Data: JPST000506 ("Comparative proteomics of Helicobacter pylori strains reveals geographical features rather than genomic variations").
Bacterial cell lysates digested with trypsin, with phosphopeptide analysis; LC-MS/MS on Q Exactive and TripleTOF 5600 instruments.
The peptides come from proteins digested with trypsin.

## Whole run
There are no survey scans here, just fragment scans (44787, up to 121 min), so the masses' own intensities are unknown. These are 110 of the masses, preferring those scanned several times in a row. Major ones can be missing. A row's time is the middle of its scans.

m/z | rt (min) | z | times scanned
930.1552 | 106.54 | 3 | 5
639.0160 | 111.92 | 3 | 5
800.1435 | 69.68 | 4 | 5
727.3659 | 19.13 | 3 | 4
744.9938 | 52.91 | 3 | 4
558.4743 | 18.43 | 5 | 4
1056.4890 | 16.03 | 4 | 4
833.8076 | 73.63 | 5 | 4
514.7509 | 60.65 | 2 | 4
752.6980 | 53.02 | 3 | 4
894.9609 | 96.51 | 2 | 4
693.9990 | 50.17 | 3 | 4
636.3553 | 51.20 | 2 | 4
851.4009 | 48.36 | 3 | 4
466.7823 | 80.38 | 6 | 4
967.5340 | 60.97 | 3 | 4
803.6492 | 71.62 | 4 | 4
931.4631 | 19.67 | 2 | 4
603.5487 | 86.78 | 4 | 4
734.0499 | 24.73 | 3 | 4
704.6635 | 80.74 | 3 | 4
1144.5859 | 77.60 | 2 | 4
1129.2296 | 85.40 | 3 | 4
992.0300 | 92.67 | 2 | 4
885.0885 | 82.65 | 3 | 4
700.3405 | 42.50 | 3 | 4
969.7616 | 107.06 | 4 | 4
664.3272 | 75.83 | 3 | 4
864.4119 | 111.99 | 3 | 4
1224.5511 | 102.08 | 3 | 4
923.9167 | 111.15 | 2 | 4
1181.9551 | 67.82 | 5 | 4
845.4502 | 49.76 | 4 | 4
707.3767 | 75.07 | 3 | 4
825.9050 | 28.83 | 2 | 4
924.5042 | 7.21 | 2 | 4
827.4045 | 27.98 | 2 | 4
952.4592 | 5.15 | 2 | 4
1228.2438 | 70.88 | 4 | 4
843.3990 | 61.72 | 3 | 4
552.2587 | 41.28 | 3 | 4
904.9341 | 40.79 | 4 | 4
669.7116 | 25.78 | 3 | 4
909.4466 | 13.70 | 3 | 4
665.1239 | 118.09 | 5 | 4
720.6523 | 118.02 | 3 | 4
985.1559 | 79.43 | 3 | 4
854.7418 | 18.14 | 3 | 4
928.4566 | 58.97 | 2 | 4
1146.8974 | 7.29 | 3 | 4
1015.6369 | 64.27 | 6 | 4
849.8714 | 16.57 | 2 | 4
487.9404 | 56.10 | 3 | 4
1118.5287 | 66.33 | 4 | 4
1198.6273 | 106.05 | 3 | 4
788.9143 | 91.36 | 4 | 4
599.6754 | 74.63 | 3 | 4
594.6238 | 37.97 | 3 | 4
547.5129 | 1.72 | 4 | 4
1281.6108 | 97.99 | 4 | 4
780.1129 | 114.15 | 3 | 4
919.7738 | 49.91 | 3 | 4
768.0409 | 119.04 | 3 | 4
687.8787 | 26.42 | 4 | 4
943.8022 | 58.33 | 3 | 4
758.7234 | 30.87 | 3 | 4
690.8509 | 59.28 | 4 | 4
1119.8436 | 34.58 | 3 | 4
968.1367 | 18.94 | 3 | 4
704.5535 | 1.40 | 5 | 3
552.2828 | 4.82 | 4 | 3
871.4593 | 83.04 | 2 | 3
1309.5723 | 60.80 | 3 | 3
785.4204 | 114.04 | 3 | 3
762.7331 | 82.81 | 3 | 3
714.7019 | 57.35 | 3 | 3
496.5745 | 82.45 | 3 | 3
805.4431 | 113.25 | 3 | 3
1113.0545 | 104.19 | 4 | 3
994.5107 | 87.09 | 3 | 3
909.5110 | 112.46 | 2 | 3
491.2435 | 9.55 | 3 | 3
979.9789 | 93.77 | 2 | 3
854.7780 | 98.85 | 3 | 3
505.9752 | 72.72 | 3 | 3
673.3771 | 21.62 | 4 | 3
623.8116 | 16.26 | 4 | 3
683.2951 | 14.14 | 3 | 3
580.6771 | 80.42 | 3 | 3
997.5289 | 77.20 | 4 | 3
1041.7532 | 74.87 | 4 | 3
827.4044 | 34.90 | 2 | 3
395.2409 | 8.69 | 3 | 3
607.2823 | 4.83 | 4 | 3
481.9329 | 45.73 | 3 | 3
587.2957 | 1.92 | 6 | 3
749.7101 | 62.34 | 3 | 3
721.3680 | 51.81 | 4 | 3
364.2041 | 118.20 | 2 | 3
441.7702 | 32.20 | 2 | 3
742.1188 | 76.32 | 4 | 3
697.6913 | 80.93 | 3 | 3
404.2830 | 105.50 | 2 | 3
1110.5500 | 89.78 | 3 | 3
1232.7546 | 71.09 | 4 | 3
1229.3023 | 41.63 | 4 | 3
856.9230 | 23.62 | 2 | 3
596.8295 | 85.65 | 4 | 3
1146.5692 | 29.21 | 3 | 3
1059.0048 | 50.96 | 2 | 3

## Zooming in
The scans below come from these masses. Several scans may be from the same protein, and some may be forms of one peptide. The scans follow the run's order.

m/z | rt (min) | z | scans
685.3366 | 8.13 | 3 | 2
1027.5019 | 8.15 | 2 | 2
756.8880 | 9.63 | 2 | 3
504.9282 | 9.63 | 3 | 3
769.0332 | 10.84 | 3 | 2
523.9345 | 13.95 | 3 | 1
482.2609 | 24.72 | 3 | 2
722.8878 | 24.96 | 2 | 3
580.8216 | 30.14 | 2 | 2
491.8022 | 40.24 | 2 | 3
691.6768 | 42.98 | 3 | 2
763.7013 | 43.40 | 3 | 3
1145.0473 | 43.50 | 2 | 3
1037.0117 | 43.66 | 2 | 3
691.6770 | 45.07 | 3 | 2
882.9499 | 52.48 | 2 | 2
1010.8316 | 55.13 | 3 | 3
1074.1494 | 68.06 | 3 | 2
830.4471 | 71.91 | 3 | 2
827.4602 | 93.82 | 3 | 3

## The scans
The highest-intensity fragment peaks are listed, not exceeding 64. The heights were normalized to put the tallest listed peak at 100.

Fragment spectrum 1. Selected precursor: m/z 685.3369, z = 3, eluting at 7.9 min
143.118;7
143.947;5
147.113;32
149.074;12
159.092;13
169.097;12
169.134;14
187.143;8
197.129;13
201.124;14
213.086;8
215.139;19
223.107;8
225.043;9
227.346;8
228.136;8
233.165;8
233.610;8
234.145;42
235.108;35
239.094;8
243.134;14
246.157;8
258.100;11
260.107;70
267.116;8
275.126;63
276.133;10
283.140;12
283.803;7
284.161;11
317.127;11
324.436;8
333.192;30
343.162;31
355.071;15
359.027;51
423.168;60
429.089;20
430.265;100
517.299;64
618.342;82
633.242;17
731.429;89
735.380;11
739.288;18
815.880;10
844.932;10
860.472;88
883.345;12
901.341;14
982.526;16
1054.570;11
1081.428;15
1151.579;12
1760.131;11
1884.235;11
Likeliest peptide: MQYMGQLNDLEITSPVSK
Certainty: 99%
Alternatives: n/a
Labelled peaks: 147.113 y1 | 169.134 PV-CO internal | 187.143 IT-CO internal | 197.129 PV internal | 215.139 IT internal | 228.136 LN internal | 234.145 y2 | 243.134 LE internal | 260.107 b2 | 284.161 SPV internal | 317.127 MGQ internal | 343.162 LND internal | 423.168 b3 | 430.265 y4 | 517.299 y5 | 618.342 y6 | 731.429 y7 | 739.288 b6 | 860.472 y8

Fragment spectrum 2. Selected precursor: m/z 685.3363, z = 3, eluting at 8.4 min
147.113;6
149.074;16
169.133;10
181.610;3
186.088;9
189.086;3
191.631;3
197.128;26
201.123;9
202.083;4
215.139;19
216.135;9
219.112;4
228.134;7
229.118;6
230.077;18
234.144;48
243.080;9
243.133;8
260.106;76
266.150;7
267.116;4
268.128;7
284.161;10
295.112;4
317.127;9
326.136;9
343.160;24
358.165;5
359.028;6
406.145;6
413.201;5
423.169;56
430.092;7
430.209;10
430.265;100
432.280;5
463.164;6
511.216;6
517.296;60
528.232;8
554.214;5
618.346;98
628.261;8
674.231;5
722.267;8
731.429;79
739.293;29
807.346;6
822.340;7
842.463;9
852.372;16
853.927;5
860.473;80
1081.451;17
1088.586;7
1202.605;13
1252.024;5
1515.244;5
Same precursor as scan 1. Recurring here: scan 1's b6, y1, y2, y4, y5, y6, y7 and y8.
Likeliest peptide: MQYMGQLNDLEITSPVSK
Certainty: 99%
Alternatives: n/a
Labelled peaks: 147.113 y1 | 169.133 PV-CO internal | 186.088 GQ internal | 189.086 TS internal | 197.128 PV internal | 201.123 DL-CO internal | 202.083 ND-CO internal | 215.139 IT internal | 216.135 y2-H2O | 228.134 LN internal | 229.118 DL internal | 230.077 ND internal | 234.144 y2 | 243.080 b2-NH3 | 243.133 LE internal | 260.106 b2 | 266.150 SPV-H2O internal | 267.116 YM-CO internal | 284.161 SPV internal | 295.112 YM internal | 317.127 MGQ internal | 343.160 LND internal | 406.145 b3-NH3 | 423.169 b3 | 430.209 MGQL internal | 430.265 y4 | 517.296 y5 | 554.214 b4 | 618.346 y6 | 722.267 b6-NH3 | 731.429 y7 | 739.293 b6 | 842.463 y8-H2O | 852.372 b7 | 860.473 y8 | 1081.451 b9 | 1088.586 y10

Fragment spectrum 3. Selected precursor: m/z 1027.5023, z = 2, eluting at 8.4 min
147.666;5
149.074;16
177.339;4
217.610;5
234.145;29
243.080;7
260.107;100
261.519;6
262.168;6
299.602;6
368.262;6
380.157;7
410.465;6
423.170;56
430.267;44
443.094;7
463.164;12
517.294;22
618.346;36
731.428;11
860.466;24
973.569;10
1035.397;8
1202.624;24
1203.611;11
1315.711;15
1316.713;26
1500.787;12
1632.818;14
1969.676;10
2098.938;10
Same neutral mass as scan 1, in a different charge state. The peaks in common include that scan's b2, b3, y2, y4, y5, y6, y7 and y8.
Likeliest peptide: MQYMGQLNDLEITSPVSK
Certainty: 99%
Alternatives: n/a
Labelled peaks: 234.145 y2 | 243.080 b2-NH3 | 260.107 b2 | 423.170 b3 | 430.267 y4 | 517.294 y5 | 618.346 y6 | 731.428 y7 | 860.466 y8 | 1202.624 y11 | 1315.711 y12 | 1500.787 y14

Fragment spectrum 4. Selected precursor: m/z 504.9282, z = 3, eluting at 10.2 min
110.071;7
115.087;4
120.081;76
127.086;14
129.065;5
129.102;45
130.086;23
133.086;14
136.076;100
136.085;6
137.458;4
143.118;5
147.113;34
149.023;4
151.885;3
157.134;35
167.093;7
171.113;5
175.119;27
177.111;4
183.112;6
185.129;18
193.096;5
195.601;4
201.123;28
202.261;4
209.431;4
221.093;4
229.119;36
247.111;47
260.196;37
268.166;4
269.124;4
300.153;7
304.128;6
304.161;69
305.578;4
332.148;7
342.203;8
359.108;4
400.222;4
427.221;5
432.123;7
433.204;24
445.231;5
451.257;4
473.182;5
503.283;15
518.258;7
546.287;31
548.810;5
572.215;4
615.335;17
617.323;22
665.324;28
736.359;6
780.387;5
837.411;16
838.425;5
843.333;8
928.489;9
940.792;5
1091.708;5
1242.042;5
Likeliest peptide: ALQSYLGYALEER
Certainty: 99%
Alternatives: n/a
Labelled peaks: 136.076 immonium Y | 157.134 a2 | 175.119 y1 | 185.129 b2 | 304.161 y2 | 400.222 b4 | 433.204 y3 | 546.287 y4 | 617.323 y5 | 780.387 y6 | 837.411 y7

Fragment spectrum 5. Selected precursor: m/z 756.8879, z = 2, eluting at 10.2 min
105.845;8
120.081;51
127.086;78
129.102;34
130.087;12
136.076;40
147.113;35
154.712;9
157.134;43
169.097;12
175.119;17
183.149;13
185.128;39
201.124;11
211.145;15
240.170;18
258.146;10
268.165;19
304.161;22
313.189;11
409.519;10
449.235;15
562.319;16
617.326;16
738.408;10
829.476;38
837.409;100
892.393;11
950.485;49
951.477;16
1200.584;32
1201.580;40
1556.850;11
The same neutral mass as scan 4, in a different charge state and at about the same time. Recurring here: that scan's b2, y1, y2, y5 and y7.
Likeliest peptide: ALQSYLGYALEER
Certainty: 99%
Alternatives: n/a
Labelled peaks: 136.076 immonium Y | 157.134 a2 | 175.119 y1 | 185.128 b2 | 304.161 y2 | 313.189 b3 | 617.326 y5 | 837.409 y7 | 950.485 y8 | 1200.584 y10 | 1201.580 y10 13C

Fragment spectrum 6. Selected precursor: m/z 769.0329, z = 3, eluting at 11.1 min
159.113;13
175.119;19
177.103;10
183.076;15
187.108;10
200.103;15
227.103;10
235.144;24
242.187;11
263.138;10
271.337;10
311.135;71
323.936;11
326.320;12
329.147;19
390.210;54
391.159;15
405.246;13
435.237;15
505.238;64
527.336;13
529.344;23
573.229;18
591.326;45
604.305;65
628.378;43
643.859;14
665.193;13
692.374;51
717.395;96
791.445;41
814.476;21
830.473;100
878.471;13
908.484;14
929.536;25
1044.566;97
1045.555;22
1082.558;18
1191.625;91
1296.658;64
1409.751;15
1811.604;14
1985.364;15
Likeliest peptide: VYSESAC[+57.0215]SPELGFSVTGVIM[+15.9949]R
Certainty: 90%
Alternatives: n/a
Labelled peaks: 175.119 y1 | 235.144 a2 | 263.138 b2 | 435.237 y3 | 591.326 y5 | 628.378 y6-CH4SO | 692.374 y6 | 791.445 y7 | 814.476 y8-CH4SO | 878.471 y8 | 1082.558 y10

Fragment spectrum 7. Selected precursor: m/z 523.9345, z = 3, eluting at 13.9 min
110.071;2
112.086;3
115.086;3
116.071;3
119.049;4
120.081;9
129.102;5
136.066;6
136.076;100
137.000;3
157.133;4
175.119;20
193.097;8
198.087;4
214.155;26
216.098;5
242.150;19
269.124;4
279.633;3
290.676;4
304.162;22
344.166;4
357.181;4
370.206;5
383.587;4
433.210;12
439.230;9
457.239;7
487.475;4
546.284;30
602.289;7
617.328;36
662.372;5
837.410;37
Compared with scan 4, this peptide measures about 57.02 Da heavier. The peaks in common include scan 4's y1, y2, y3, y4, y5 and y7. Moved by the same mass: scan 4's b2 to 242.150, b4 to 457.239.
Likeliest peptide: [+57.0215]-ALQSYLGYALEER
Certainty: 70%
Alternatives: n/a
Labelled peaks: 112.086 immonium R-NH3 | 136.076 immonium Y | 175.119 y1 | 198.087 QS-H2O internal | 214.155 a2 | 216.098 QS internal | 242.150 b2 | 304.162 y2 | 370.206 b3 | 433.210 y3 | 439.230 b4-H2O | 457.239 b4 | 546.284 y4 | 602.289 b5-H2O | 617.328 y5 | 837.410 y7

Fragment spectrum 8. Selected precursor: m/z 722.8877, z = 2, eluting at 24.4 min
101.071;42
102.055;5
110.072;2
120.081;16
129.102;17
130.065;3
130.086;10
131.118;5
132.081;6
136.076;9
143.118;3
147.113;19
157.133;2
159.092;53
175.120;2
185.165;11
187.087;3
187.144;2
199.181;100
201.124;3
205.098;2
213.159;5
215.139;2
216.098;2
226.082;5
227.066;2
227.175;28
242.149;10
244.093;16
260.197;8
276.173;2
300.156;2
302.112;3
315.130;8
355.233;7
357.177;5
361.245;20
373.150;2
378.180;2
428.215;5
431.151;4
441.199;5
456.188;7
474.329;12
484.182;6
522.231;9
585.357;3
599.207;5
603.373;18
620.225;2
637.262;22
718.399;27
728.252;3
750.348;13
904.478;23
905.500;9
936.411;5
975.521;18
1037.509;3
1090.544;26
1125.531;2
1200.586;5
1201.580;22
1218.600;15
Likeliest peptide: IIQDAWDELTLK
Certainty: 99%
Alternatives: n/a
Labelled peaks: 101.071 immonium Q | 102.055 immonium E | 129.102 y1-H2O | 130.086 y1-NH3 | 147.113 y1 | 159.092 immonium W | 187.144 LT-CO internal | 199.181 a2 | 215.139 LT internal | 216.098 QD-CO internal | 227.175 b2 | 242.149 IQ internal | 244.093 QD internal | 260.197 y2 | 302.112 WD internal | 315.130 QDA internal | 355.233 b3 | 357.177 IQD internal | 361.245 y3 | 373.150 DAW internal | 428.215 IQDA internal | 474.329 y4 | 585.357 y5-H2O | 603.373 y5 | 718.399 y6 | 904.478 y7 | 975.521 y8 | 1090.544 y9 | 1200.586 y10-H2O | 1201.580 y10-NH3 | 1218.600 y10

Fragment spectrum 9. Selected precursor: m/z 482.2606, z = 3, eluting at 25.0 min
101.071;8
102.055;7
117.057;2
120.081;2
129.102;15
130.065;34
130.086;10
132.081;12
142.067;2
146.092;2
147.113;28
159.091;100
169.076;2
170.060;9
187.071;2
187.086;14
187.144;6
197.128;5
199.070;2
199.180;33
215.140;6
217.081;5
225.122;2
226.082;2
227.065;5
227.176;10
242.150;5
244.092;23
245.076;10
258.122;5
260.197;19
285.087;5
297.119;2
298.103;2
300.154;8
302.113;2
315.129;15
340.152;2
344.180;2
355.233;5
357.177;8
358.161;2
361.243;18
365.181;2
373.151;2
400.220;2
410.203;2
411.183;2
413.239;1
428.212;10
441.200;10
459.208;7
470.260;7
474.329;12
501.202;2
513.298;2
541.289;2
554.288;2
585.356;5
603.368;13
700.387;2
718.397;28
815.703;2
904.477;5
The same neutral mass as scan 8, in a different charge state. The peaks in common include scan 8's b3, y1, y2, y3, y4, y5, y6 and y7.
Likeliest peptide: IIQDAWDELTLK
Certainty: 99%
Alternatives: n/a
Labelled peaks: 101.071 immonium Q | 102.055 immonium E | 129.102 y1-H2O | 130.086 y1-NH3 | 147.113 y1 | 159.091 immonium W | 187.071 DA internal | 187.144 LT-CO internal | 197.128 LT-H2O internal | 199.180 a2 | 215.140 LT internal | 217.081 DE-CO internal | 227.065 DE-H2O internal | 227.176 b2 | 242.150 IQ internal | 244.092 QD internal | 245.076 DE internal | 258.122 AW internal | 260.197 y2 | 302.113 WD internal | 315.129 QDA internal | 340.152 DEL-H2O internal | 344.180 ELT internal | 355.233 b3 | 357.177 IQD internal | 358.161 DEL internal | 361.243 y3 | 373.151 DAW internal | 428.212 IQDA internal | 459.208 DELT internal | 470.260 b4 | 474.329 y4 | 585.356 y5-H2O | 603.368 y5 | 700.387 y6-H2O | 718.397 y6 | 904.477 y7

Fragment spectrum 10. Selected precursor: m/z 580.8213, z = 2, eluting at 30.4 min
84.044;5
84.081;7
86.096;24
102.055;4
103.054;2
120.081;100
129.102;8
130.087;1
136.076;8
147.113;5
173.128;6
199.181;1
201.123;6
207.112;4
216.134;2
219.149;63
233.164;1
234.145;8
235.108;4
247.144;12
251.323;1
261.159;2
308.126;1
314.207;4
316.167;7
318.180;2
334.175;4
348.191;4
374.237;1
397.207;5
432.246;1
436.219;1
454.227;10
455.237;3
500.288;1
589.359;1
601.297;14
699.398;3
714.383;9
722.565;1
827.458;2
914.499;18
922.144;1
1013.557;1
Likeliest peptide: FVSLLFGYSK
Certainty: 99%
Alternatives: n/a
Labelled peaks: 84.081 immonium K-NH3 | 86.096 immonium L/I | 120.081 immonium F | 129.102 y1-H2O | 130.087 y1-NH3 | 136.076 immonium Y | 147.113 y1 | 173.128 SL-CO internal | 201.123 SL internal | 216.134 y2-H2O | 219.149 a2 | 233.164 LF-CO internal | 234.145 y2 | 247.144 b2 | 261.159 LF internal | 308.126 GYS internal | 314.207 SLL internal | 316.167 b3-H2O | 318.180 LFG internal | 334.175 b3 | 397.207 y3 | 436.219 y4-H2O | 454.227 y4 | 601.297 y5 | 714.383 y6 | 827.458 y7 | 914.499 y8 | 1013.557 y9

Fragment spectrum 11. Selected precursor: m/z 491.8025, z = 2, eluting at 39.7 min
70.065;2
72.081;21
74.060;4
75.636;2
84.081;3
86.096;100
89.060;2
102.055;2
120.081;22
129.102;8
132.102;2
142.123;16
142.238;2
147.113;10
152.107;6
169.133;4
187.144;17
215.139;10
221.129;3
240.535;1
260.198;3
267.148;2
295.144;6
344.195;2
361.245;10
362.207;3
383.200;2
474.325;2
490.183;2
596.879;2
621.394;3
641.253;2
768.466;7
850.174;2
Likeliest peptide: LTFFITIK
Certainty: 99%
Alternatives: n/a
Labelled peaks: 74.060 immonium T | 84.081 immonium K-NH3 | 86.096 immonium L/I | 120.081 immonium F | 129.102 y1-H2O | 147.113 y1 | 187.144 a2 | 215.139 b2 | 260.198 y2 | 267.148 FF-CO internal | 295.144 FF internal | 344.195 b3-H2O | 361.245 y3 | 362.207 b3 | 474.325 y4 | 621.394 y5 | 768.466 y6

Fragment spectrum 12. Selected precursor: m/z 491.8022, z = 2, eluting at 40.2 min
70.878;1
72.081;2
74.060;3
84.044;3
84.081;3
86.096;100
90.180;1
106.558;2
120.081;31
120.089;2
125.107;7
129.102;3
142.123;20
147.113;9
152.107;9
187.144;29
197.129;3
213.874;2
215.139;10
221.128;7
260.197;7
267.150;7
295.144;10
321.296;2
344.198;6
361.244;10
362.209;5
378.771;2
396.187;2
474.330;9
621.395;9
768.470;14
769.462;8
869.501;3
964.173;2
The same precursor as scan 11. Shared peaks include scan 11's b2, b3, y1, y2, y3, y4, y5 and y6.
Likeliest peptide: LTFFITIK
Certainty: 99%
Alternatives: n/a
Labelled peaks: 74.060 immonium T | 84.081 immonium K-NH3 | 86.096 immonium L/I | 120.081 immonium F | 129.102 y1-H2O | 147.113 y1 | 187.144 a2 | 197.129 b2-H2O | 215.139 b2 | 260.197 y2 | 267.150 FF-CO internal | 295.144 FF internal | 344.198 b3-H2O | 361.244 y3 | 362.209 b3 | 474.330 y4 | 621.395 y5 | 768.470 y6 | 869.501 y7

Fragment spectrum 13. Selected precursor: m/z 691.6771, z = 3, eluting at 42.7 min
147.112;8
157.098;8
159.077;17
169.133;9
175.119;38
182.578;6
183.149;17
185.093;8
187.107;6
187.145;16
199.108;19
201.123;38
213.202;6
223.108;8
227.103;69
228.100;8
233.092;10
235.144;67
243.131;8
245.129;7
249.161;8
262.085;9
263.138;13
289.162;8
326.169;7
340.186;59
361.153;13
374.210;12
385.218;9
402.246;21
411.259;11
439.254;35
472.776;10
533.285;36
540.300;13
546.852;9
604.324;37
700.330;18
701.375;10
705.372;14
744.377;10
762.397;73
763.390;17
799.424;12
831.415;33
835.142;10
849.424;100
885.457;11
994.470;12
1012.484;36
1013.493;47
Likeliest peptide: VYPELVTC[+57.0215]VYSGTAMLNR
Certainty: 99%
Alternatives: n/a
Labelled peaks: 159.077 GT internal | 175.119 y1 | 199.108 PE-CO internal | 201.123 VT internal | 227.103 PE internal | 235.144 a2 | 245.129 b2-H2O | 262.085 TC[+57.0215] internal | 263.138 b2 | 289.162 y2 | 340.186 PEL internal | 361.153 VTC[+57.0215] internal | 385.218 y3-NH3 | 402.246 y3 | 439.254 PELV internal | 533.285 y4 | 540.300 PELVT internal | 604.324 y5 | 700.330 PELVTC[+57.0215] internal | 705.372 y6 | 744.377 y7-H2O | 762.397 y7 | 831.415 y8-H2O | 849.424 y8 | 994.470 y9-H2O | 1012.484 y9

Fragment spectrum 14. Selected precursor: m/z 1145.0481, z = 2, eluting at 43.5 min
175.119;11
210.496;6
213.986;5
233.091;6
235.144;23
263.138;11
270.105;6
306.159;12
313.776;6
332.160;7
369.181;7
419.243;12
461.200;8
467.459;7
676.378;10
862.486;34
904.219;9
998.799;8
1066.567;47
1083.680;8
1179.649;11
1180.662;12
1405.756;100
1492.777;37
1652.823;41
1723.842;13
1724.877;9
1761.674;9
Compared with scan 6, this peptide measures about 16.00 Da lighter. The peaks in common include scan 6's b2 and y1. Shifted by that mass: scan 6's y3 to 419.243, y6 to 676.378, y8 to 862.486, y10 to 1066.567.
Likeliest peptide: VYSESAC[+57.0215]SPELGFSVTGVIMR
Certainty: 99%
Alternatives: n/a
Labelled peaks: 175.119 y1 | 235.144 a2 | 263.138 b2 | 306.159 y2 | 332.160 b3-H2O | 419.243 y3 | 461.200 b4-H2O | 676.378 y6 | 862.486 y8 | 1066.567 y10 | 1179.649 y11 | 1180.662 y11 13C | 1405.756 y13 | 1492.777 y14 | 1652.823 y15 | 1723.842 y16

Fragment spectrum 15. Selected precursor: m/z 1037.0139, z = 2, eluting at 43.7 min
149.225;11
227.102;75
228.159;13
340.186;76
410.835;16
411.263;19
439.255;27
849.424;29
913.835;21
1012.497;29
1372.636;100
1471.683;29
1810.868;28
Likeliest peptide: VYPELVTC[+57.0215]VYSGTAMLNR
Certainty: 90%
Alternatives: n/a
Labelled peaks: 227.102 PE internal | 340.186 PEL internal | 439.255 PELV internal | 849.424 y8 | 1012.497 y9 | 1372.636 y12 | 1471.683 y13 | 1810.868 y16

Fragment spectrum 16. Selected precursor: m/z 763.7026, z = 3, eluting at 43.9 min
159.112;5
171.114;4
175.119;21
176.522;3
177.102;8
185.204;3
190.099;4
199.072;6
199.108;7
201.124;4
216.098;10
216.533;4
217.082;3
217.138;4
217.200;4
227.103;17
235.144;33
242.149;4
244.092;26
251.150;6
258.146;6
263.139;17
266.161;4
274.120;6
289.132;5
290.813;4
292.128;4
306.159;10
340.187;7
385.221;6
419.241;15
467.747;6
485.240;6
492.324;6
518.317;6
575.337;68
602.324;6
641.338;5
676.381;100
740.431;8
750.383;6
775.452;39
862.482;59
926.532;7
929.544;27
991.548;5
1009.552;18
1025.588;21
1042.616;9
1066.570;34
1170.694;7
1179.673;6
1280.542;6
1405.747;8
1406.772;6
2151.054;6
Same neutral mass as scan 14, in a different charge state and at about the same time. Recurring here: scan 14's y1, y2, y3, y6, y8, y10, y11 and y13.
Likeliest peptide: VYSESAC[+57.0215]SPELGFSVTGVIMR
Certainty: 99%
Alternatives: n/a
Labelled peaks: 171.114 LG internal | 175.119 y1 | 199.072 SE-H2O internal | 199.108 PE-CO internal | 201.124 VT internal | 217.082 SE internal | 227.103 PE internal | 235.144 a2 | 251.150 y4-NH3^2 | 258.146 VTG internal | 263.139 b2 | 274.120 GFS-H2O internal | 289.132 y2-NH3 | 292.128 GFS internal | 306.159 y2 | 340.187 PEL internal | 419.241 y3 | 518.317 y4 | 575.337 y5 | 676.381 y6 | 775.452 y7 | 862.482 y8 | 991.548 y9-H2O | 1009.552 y9 | 1066.570 y10 | 1179.673 y11 | 1280.542 b12 | 1405.747 y13

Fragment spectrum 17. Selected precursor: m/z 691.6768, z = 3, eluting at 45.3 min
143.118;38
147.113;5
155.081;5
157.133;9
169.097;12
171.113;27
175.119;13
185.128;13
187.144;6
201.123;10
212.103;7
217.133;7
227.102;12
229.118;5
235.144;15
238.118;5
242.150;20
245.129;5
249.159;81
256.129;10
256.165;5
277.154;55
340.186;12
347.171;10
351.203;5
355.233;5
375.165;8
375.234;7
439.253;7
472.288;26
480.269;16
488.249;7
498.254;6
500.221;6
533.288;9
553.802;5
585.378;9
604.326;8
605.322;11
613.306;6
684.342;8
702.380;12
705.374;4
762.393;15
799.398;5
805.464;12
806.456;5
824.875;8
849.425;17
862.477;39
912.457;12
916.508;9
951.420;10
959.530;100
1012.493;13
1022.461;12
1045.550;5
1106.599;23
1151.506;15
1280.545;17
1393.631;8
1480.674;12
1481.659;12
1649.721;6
The same precursor as scan 13, but 3 min later. Recurring here: that scan's y1, y4, y5, y6, y7, y8 and y9.
Likeliest peptide: VYPELVTC[+57.0215]VYSGTAMLNR
Certainty: 90%
Alternatives: n/a
Labelled peaks: 175.119 y1 | 235.144 a2 | 245.129 b2-H2O | 533.288 y4 | 604.326 y5 | 705.374 y6 | 762.393 y7 | 849.425 y8 | 1012.493 y9

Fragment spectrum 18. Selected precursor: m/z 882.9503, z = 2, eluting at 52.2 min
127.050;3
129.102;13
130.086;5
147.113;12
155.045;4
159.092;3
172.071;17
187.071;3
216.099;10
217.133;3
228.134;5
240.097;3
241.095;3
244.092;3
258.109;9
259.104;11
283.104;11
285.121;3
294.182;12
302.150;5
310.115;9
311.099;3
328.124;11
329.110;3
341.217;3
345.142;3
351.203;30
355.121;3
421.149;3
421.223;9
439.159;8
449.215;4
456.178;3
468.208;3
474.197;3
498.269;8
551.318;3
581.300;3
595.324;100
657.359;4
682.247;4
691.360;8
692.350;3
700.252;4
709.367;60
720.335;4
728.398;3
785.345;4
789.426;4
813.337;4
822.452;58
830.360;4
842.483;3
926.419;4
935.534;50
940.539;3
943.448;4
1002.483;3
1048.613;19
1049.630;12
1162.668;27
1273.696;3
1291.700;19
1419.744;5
Likeliest peptide: GNSSQENLIINPFGFK
Certainty: 99%
Alternatives: n/a
Labelled peaks: 129.102 y1-H2O | 130.086 y1-NH3 | 147.113 y1 | 155.045 b2-NH3 | 172.071 b2 | 216.099 SQ internal | 228.134 NL internal | 240.097 QE-H2O internal | 241.095 b3-H2O | 244.092 EN internal | 258.109 QE internal | 259.104 b3 | 294.182 y2 | 302.150 PFG internal | 328.124 b4-H2O | 329.110 b4-NH3 | 341.217 NLI internal | 345.142 SQE internal | 351.203 y3 | 449.215 PFGF internal | 456.178 b5-H2O | 474.197 b5 | 498.269 y4 | 595.324 y5 | 692.350 y6-NH3 | 700.252 b7-NH3 | 709.367 y6 | 813.337 b8-NH3 | 822.452 y7 | 830.360 b8 | 926.419 b9-NH3 | 935.534 y8 | 943.448 b9 | 1048.613 y9 | 1162.668 y10 | 1273.696 y11-H2O | 1291.700 y11 | 1419.744 y12

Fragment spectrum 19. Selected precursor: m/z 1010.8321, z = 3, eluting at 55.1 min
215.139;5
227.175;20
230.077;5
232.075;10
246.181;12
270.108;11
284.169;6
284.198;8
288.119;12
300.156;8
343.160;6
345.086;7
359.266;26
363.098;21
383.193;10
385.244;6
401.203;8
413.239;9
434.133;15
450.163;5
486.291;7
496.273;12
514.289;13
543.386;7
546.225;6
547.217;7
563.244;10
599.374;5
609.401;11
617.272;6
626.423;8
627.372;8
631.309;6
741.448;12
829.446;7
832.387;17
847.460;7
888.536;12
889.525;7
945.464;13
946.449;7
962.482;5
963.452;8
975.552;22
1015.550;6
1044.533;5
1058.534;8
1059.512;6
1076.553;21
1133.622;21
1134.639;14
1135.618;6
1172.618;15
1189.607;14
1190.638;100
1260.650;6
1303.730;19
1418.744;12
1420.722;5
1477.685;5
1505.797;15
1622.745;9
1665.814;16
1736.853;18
Likeliest peptide: no reliable match

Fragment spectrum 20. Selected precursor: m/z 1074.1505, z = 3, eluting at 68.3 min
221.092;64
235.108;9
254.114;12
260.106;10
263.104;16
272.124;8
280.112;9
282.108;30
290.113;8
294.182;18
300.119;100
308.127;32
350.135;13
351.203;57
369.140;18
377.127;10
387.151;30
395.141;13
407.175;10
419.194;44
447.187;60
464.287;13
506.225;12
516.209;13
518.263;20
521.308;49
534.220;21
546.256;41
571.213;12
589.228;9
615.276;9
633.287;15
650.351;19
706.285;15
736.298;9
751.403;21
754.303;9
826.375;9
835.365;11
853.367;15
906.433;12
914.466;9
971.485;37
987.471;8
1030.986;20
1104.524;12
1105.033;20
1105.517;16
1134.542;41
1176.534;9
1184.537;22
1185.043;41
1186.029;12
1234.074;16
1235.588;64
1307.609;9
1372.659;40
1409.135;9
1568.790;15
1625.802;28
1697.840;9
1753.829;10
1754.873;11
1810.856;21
Likeliest peptide: GYSPSDFVC[+57.0215]FSYGGAGPVHTYGYTEGLGFK
Certainty: 99%
Alternatives: n/a
Labelled peaks: 221.092 b2 | 235.108 FS internal | 254.114 SPS-H2O internal | 260.106 VC[+57.0215] internal | 263.104 DF internal | 272.124 SPS internal | 282.108 PSD-H2O internal | 290.113 b3-H2O | 294.182 y2 | 300.119 PSD internal | 308.127 b3 | 350.135 SDF internal | 351.203 y3 | 377.127 C[+57.0215]FS-H2O internal | 387.151 SPSD internal | 395.141 C[+57.0215]FS internal | 407.175 FVC[+57.0215] internal | 447.187 PSDF internal | 464.287 y4 | 521.308 y5 | 546.256 PSDFV internal | 589.228 b6-H2O | 650.351 y6 | 706.285 PSDFVC[+57.0215] internal | 736.298 b7-H2O | 751.403 y7 | 754.303 b7 | 835.365 b8-H2O | 853.367 b8 | 914.466 y8 | 971.485 y9 | 987.471 y19^2 | 1030.986 y20^2 | 1104.524 y21^2 | 1105.033 y21^2 13C | 1134.542 y10 | 1184.537 y22^2 | 1185.043 y22^2 13C | 1234.074 y23^2 | 1235.588 y11 | 1307.609 y24^2 | 1372.659 y12 | 1568.790 y14 | 1625.802 y15 | 1753.829 y17 | 1810.856 y18

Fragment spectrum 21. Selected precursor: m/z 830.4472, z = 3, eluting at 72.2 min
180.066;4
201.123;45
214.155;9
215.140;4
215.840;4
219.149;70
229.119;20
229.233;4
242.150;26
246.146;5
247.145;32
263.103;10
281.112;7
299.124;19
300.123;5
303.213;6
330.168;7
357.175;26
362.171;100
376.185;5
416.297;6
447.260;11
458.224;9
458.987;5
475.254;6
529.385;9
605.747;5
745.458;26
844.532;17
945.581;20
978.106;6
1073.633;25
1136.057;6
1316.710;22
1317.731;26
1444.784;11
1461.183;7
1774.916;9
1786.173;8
Likeliest peptide: VFDIQITDLQNEQTVSEILRK
Certainty: 99%
Alternatives: n/a
Labelled peaks: 201.123 TV internal | 214.155 IQ-CO internal | 215.140 IT internal | 219.149 a2 | 229.119 DI internal | 242.150 IQ internal | 247.145 b2 | 263.103 FD internal | 303.213 y2 | 330.168 ITD internal | 357.175 DIQ internal | 362.171 b3 | 376.185 FDI internal | 416.297 y3 | 447.260 a4 | 458.224 QITD internal | 475.254 b4 | 529.385 y4 | 745.458 y6 | 844.532 y7 | 945.581 y8 | 1073.633 y9 | 1316.710 y11 | 1444.784 y12

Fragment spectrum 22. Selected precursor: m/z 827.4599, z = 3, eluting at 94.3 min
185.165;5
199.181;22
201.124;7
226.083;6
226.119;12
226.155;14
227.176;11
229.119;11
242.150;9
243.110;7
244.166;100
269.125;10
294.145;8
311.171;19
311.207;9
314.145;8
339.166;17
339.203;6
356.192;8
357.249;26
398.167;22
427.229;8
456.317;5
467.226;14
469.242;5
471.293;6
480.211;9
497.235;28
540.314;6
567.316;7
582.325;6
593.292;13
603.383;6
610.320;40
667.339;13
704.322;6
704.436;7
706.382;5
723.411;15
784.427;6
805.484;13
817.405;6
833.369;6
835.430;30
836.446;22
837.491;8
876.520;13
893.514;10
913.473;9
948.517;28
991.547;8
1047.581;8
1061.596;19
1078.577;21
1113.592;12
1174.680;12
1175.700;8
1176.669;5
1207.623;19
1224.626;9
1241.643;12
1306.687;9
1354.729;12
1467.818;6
Likeliest peptide: LLPGNEVIGPAIVESDATTFVIPK
Certainty: 99%
Alternatives: n/a
Labelled peaks: 199.181 a2 | 226.119 GPA internal | 226.155 y2-H2O | 227.176 b2 | 244.166 y2 | 269.125 PGN internal | 339.203 IGPA internal | 357.249 y3 | 398.167 PGNE internal | 456.317 y4 | 497.235 PGNEV internal | 603.383 y5 | 610.320 PGNEVI internal | 704.436 y6 | 706.382 b7-NH3 | 723.411 b7 | 805.484 y7 | 876.520 y8 | 893.514 b9 | 991.547 y9 | 1061.596 b11 | 1078.577 y10 | 1174.680 b12 | 1207.623 y11 | 1306.687 y12

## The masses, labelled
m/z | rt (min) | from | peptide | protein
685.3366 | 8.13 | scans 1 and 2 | MQYMGQLNDLEITSPVSK | Hydantoinase/oxoprolinase family protein (A0ABD7CCN3)
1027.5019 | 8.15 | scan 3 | MQYMGQLNDLEITSPVSK | Hydantoinase/oxoprolinase family protein (A0ABD7CCN3)
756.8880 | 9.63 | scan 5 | ALQSYLGYALEER | Hydantoinase/oxoprolinase family protein (A0ABD7CCN3)
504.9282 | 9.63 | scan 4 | ALQSYLGYALEER | Hydantoinase/oxoprolinase family protein (A0ABD7CCN3)
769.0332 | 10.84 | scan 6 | VYSESAC[+57.0215]SPELGFSVTGVIM[+15.9949]R | Hydantoinase/oxoprolinase family protein (A0ABD7CCN3)
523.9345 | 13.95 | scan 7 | [+57.0215]-ALQSYLGYALEER (uncertain) | Hydantoinase/oxoprolinase family protein (A0ABD7CCN3), if the peptide is right
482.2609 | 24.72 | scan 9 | IIQDAWDELTLK | Hydantoinase/oxoprolinase family protein (A0ABD7CCN3)
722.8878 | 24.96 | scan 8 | IIQDAWDELTLK | Hydantoinase/oxoprolinase family protein (A0ABD7CCN3)
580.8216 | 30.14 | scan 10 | FVSLLFGYSK | Cag pathogenicity island protein (Q75XG8)
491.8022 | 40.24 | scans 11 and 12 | LTFFITIK | Cag pathogenicity island protein (Q75XG8)
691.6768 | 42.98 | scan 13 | VYPELVTC[+57.0215]VYSGTAMLNR | Hydantoinase/oxoprolinase family protein (A0ABD7CCN3)
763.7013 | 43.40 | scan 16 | VYSESAC[+57.0215]SPELGFSVTGVIMR | Hydantoinase/oxoprolinase family protein (A0ABD7CCN3)
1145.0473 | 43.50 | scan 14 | VYSESAC[+57.0215]SPELGFSVTGVIMR | Hydantoinase/oxoprolinase family protein (A0ABD7CCN3)
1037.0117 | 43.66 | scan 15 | VYPELVTC[+57.0215]VYSGTAMLNR | Hydantoinase/oxoprolinase family protein (A0ABD7CCN3)
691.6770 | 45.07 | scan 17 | VYPELVTC[+57.0215]VYSGTAMLNR | Hydantoinase/oxoprolinase family protein (A0ABD7CCN3)
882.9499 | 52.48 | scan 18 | GNSSQENLIINPFGFK | Cag pathogenicity island protein (Q75XG8)
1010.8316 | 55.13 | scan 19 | not assigned | -
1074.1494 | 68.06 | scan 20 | GYSPSDFVC[+57.0215]FSYGGAGPVHTYGYTEGLGFK | Hydantoinase/oxoprolinase family protein (A0ABD7CCN3)
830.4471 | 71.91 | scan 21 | VFDIQITDLQNEQTVSEILRK | Cag pathogenicity island protein (Q75XG8)
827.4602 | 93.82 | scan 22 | LLPGNEVIGPAIVESDATTFVIPK | Hydantoinase/oxoprolinase family protein (A0ABD7CCN3)

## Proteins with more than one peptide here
- Scans 1, 2, 3, 4, 5, 6, 8, 9, 13, 14, 15, 16, 17, 20 and 22: 7 peptides of Hydantoinase/oxoprolinase family protein (HGK51_03390, A0ABD7CCN3). These scans cover residues 63-80, 106-118, 455-484, 532-543, 566-583, 604-624 and 672-695 of its 713 residues. Scan 7 may belong here too.
- Scans 10, 11, 12, 18 and 21: 4 peptides of Cag pathogenicity island protein (HP0530, Q75XG8). These scans cover residues 101-110, 170-177 and 203-239 of its 252 residues.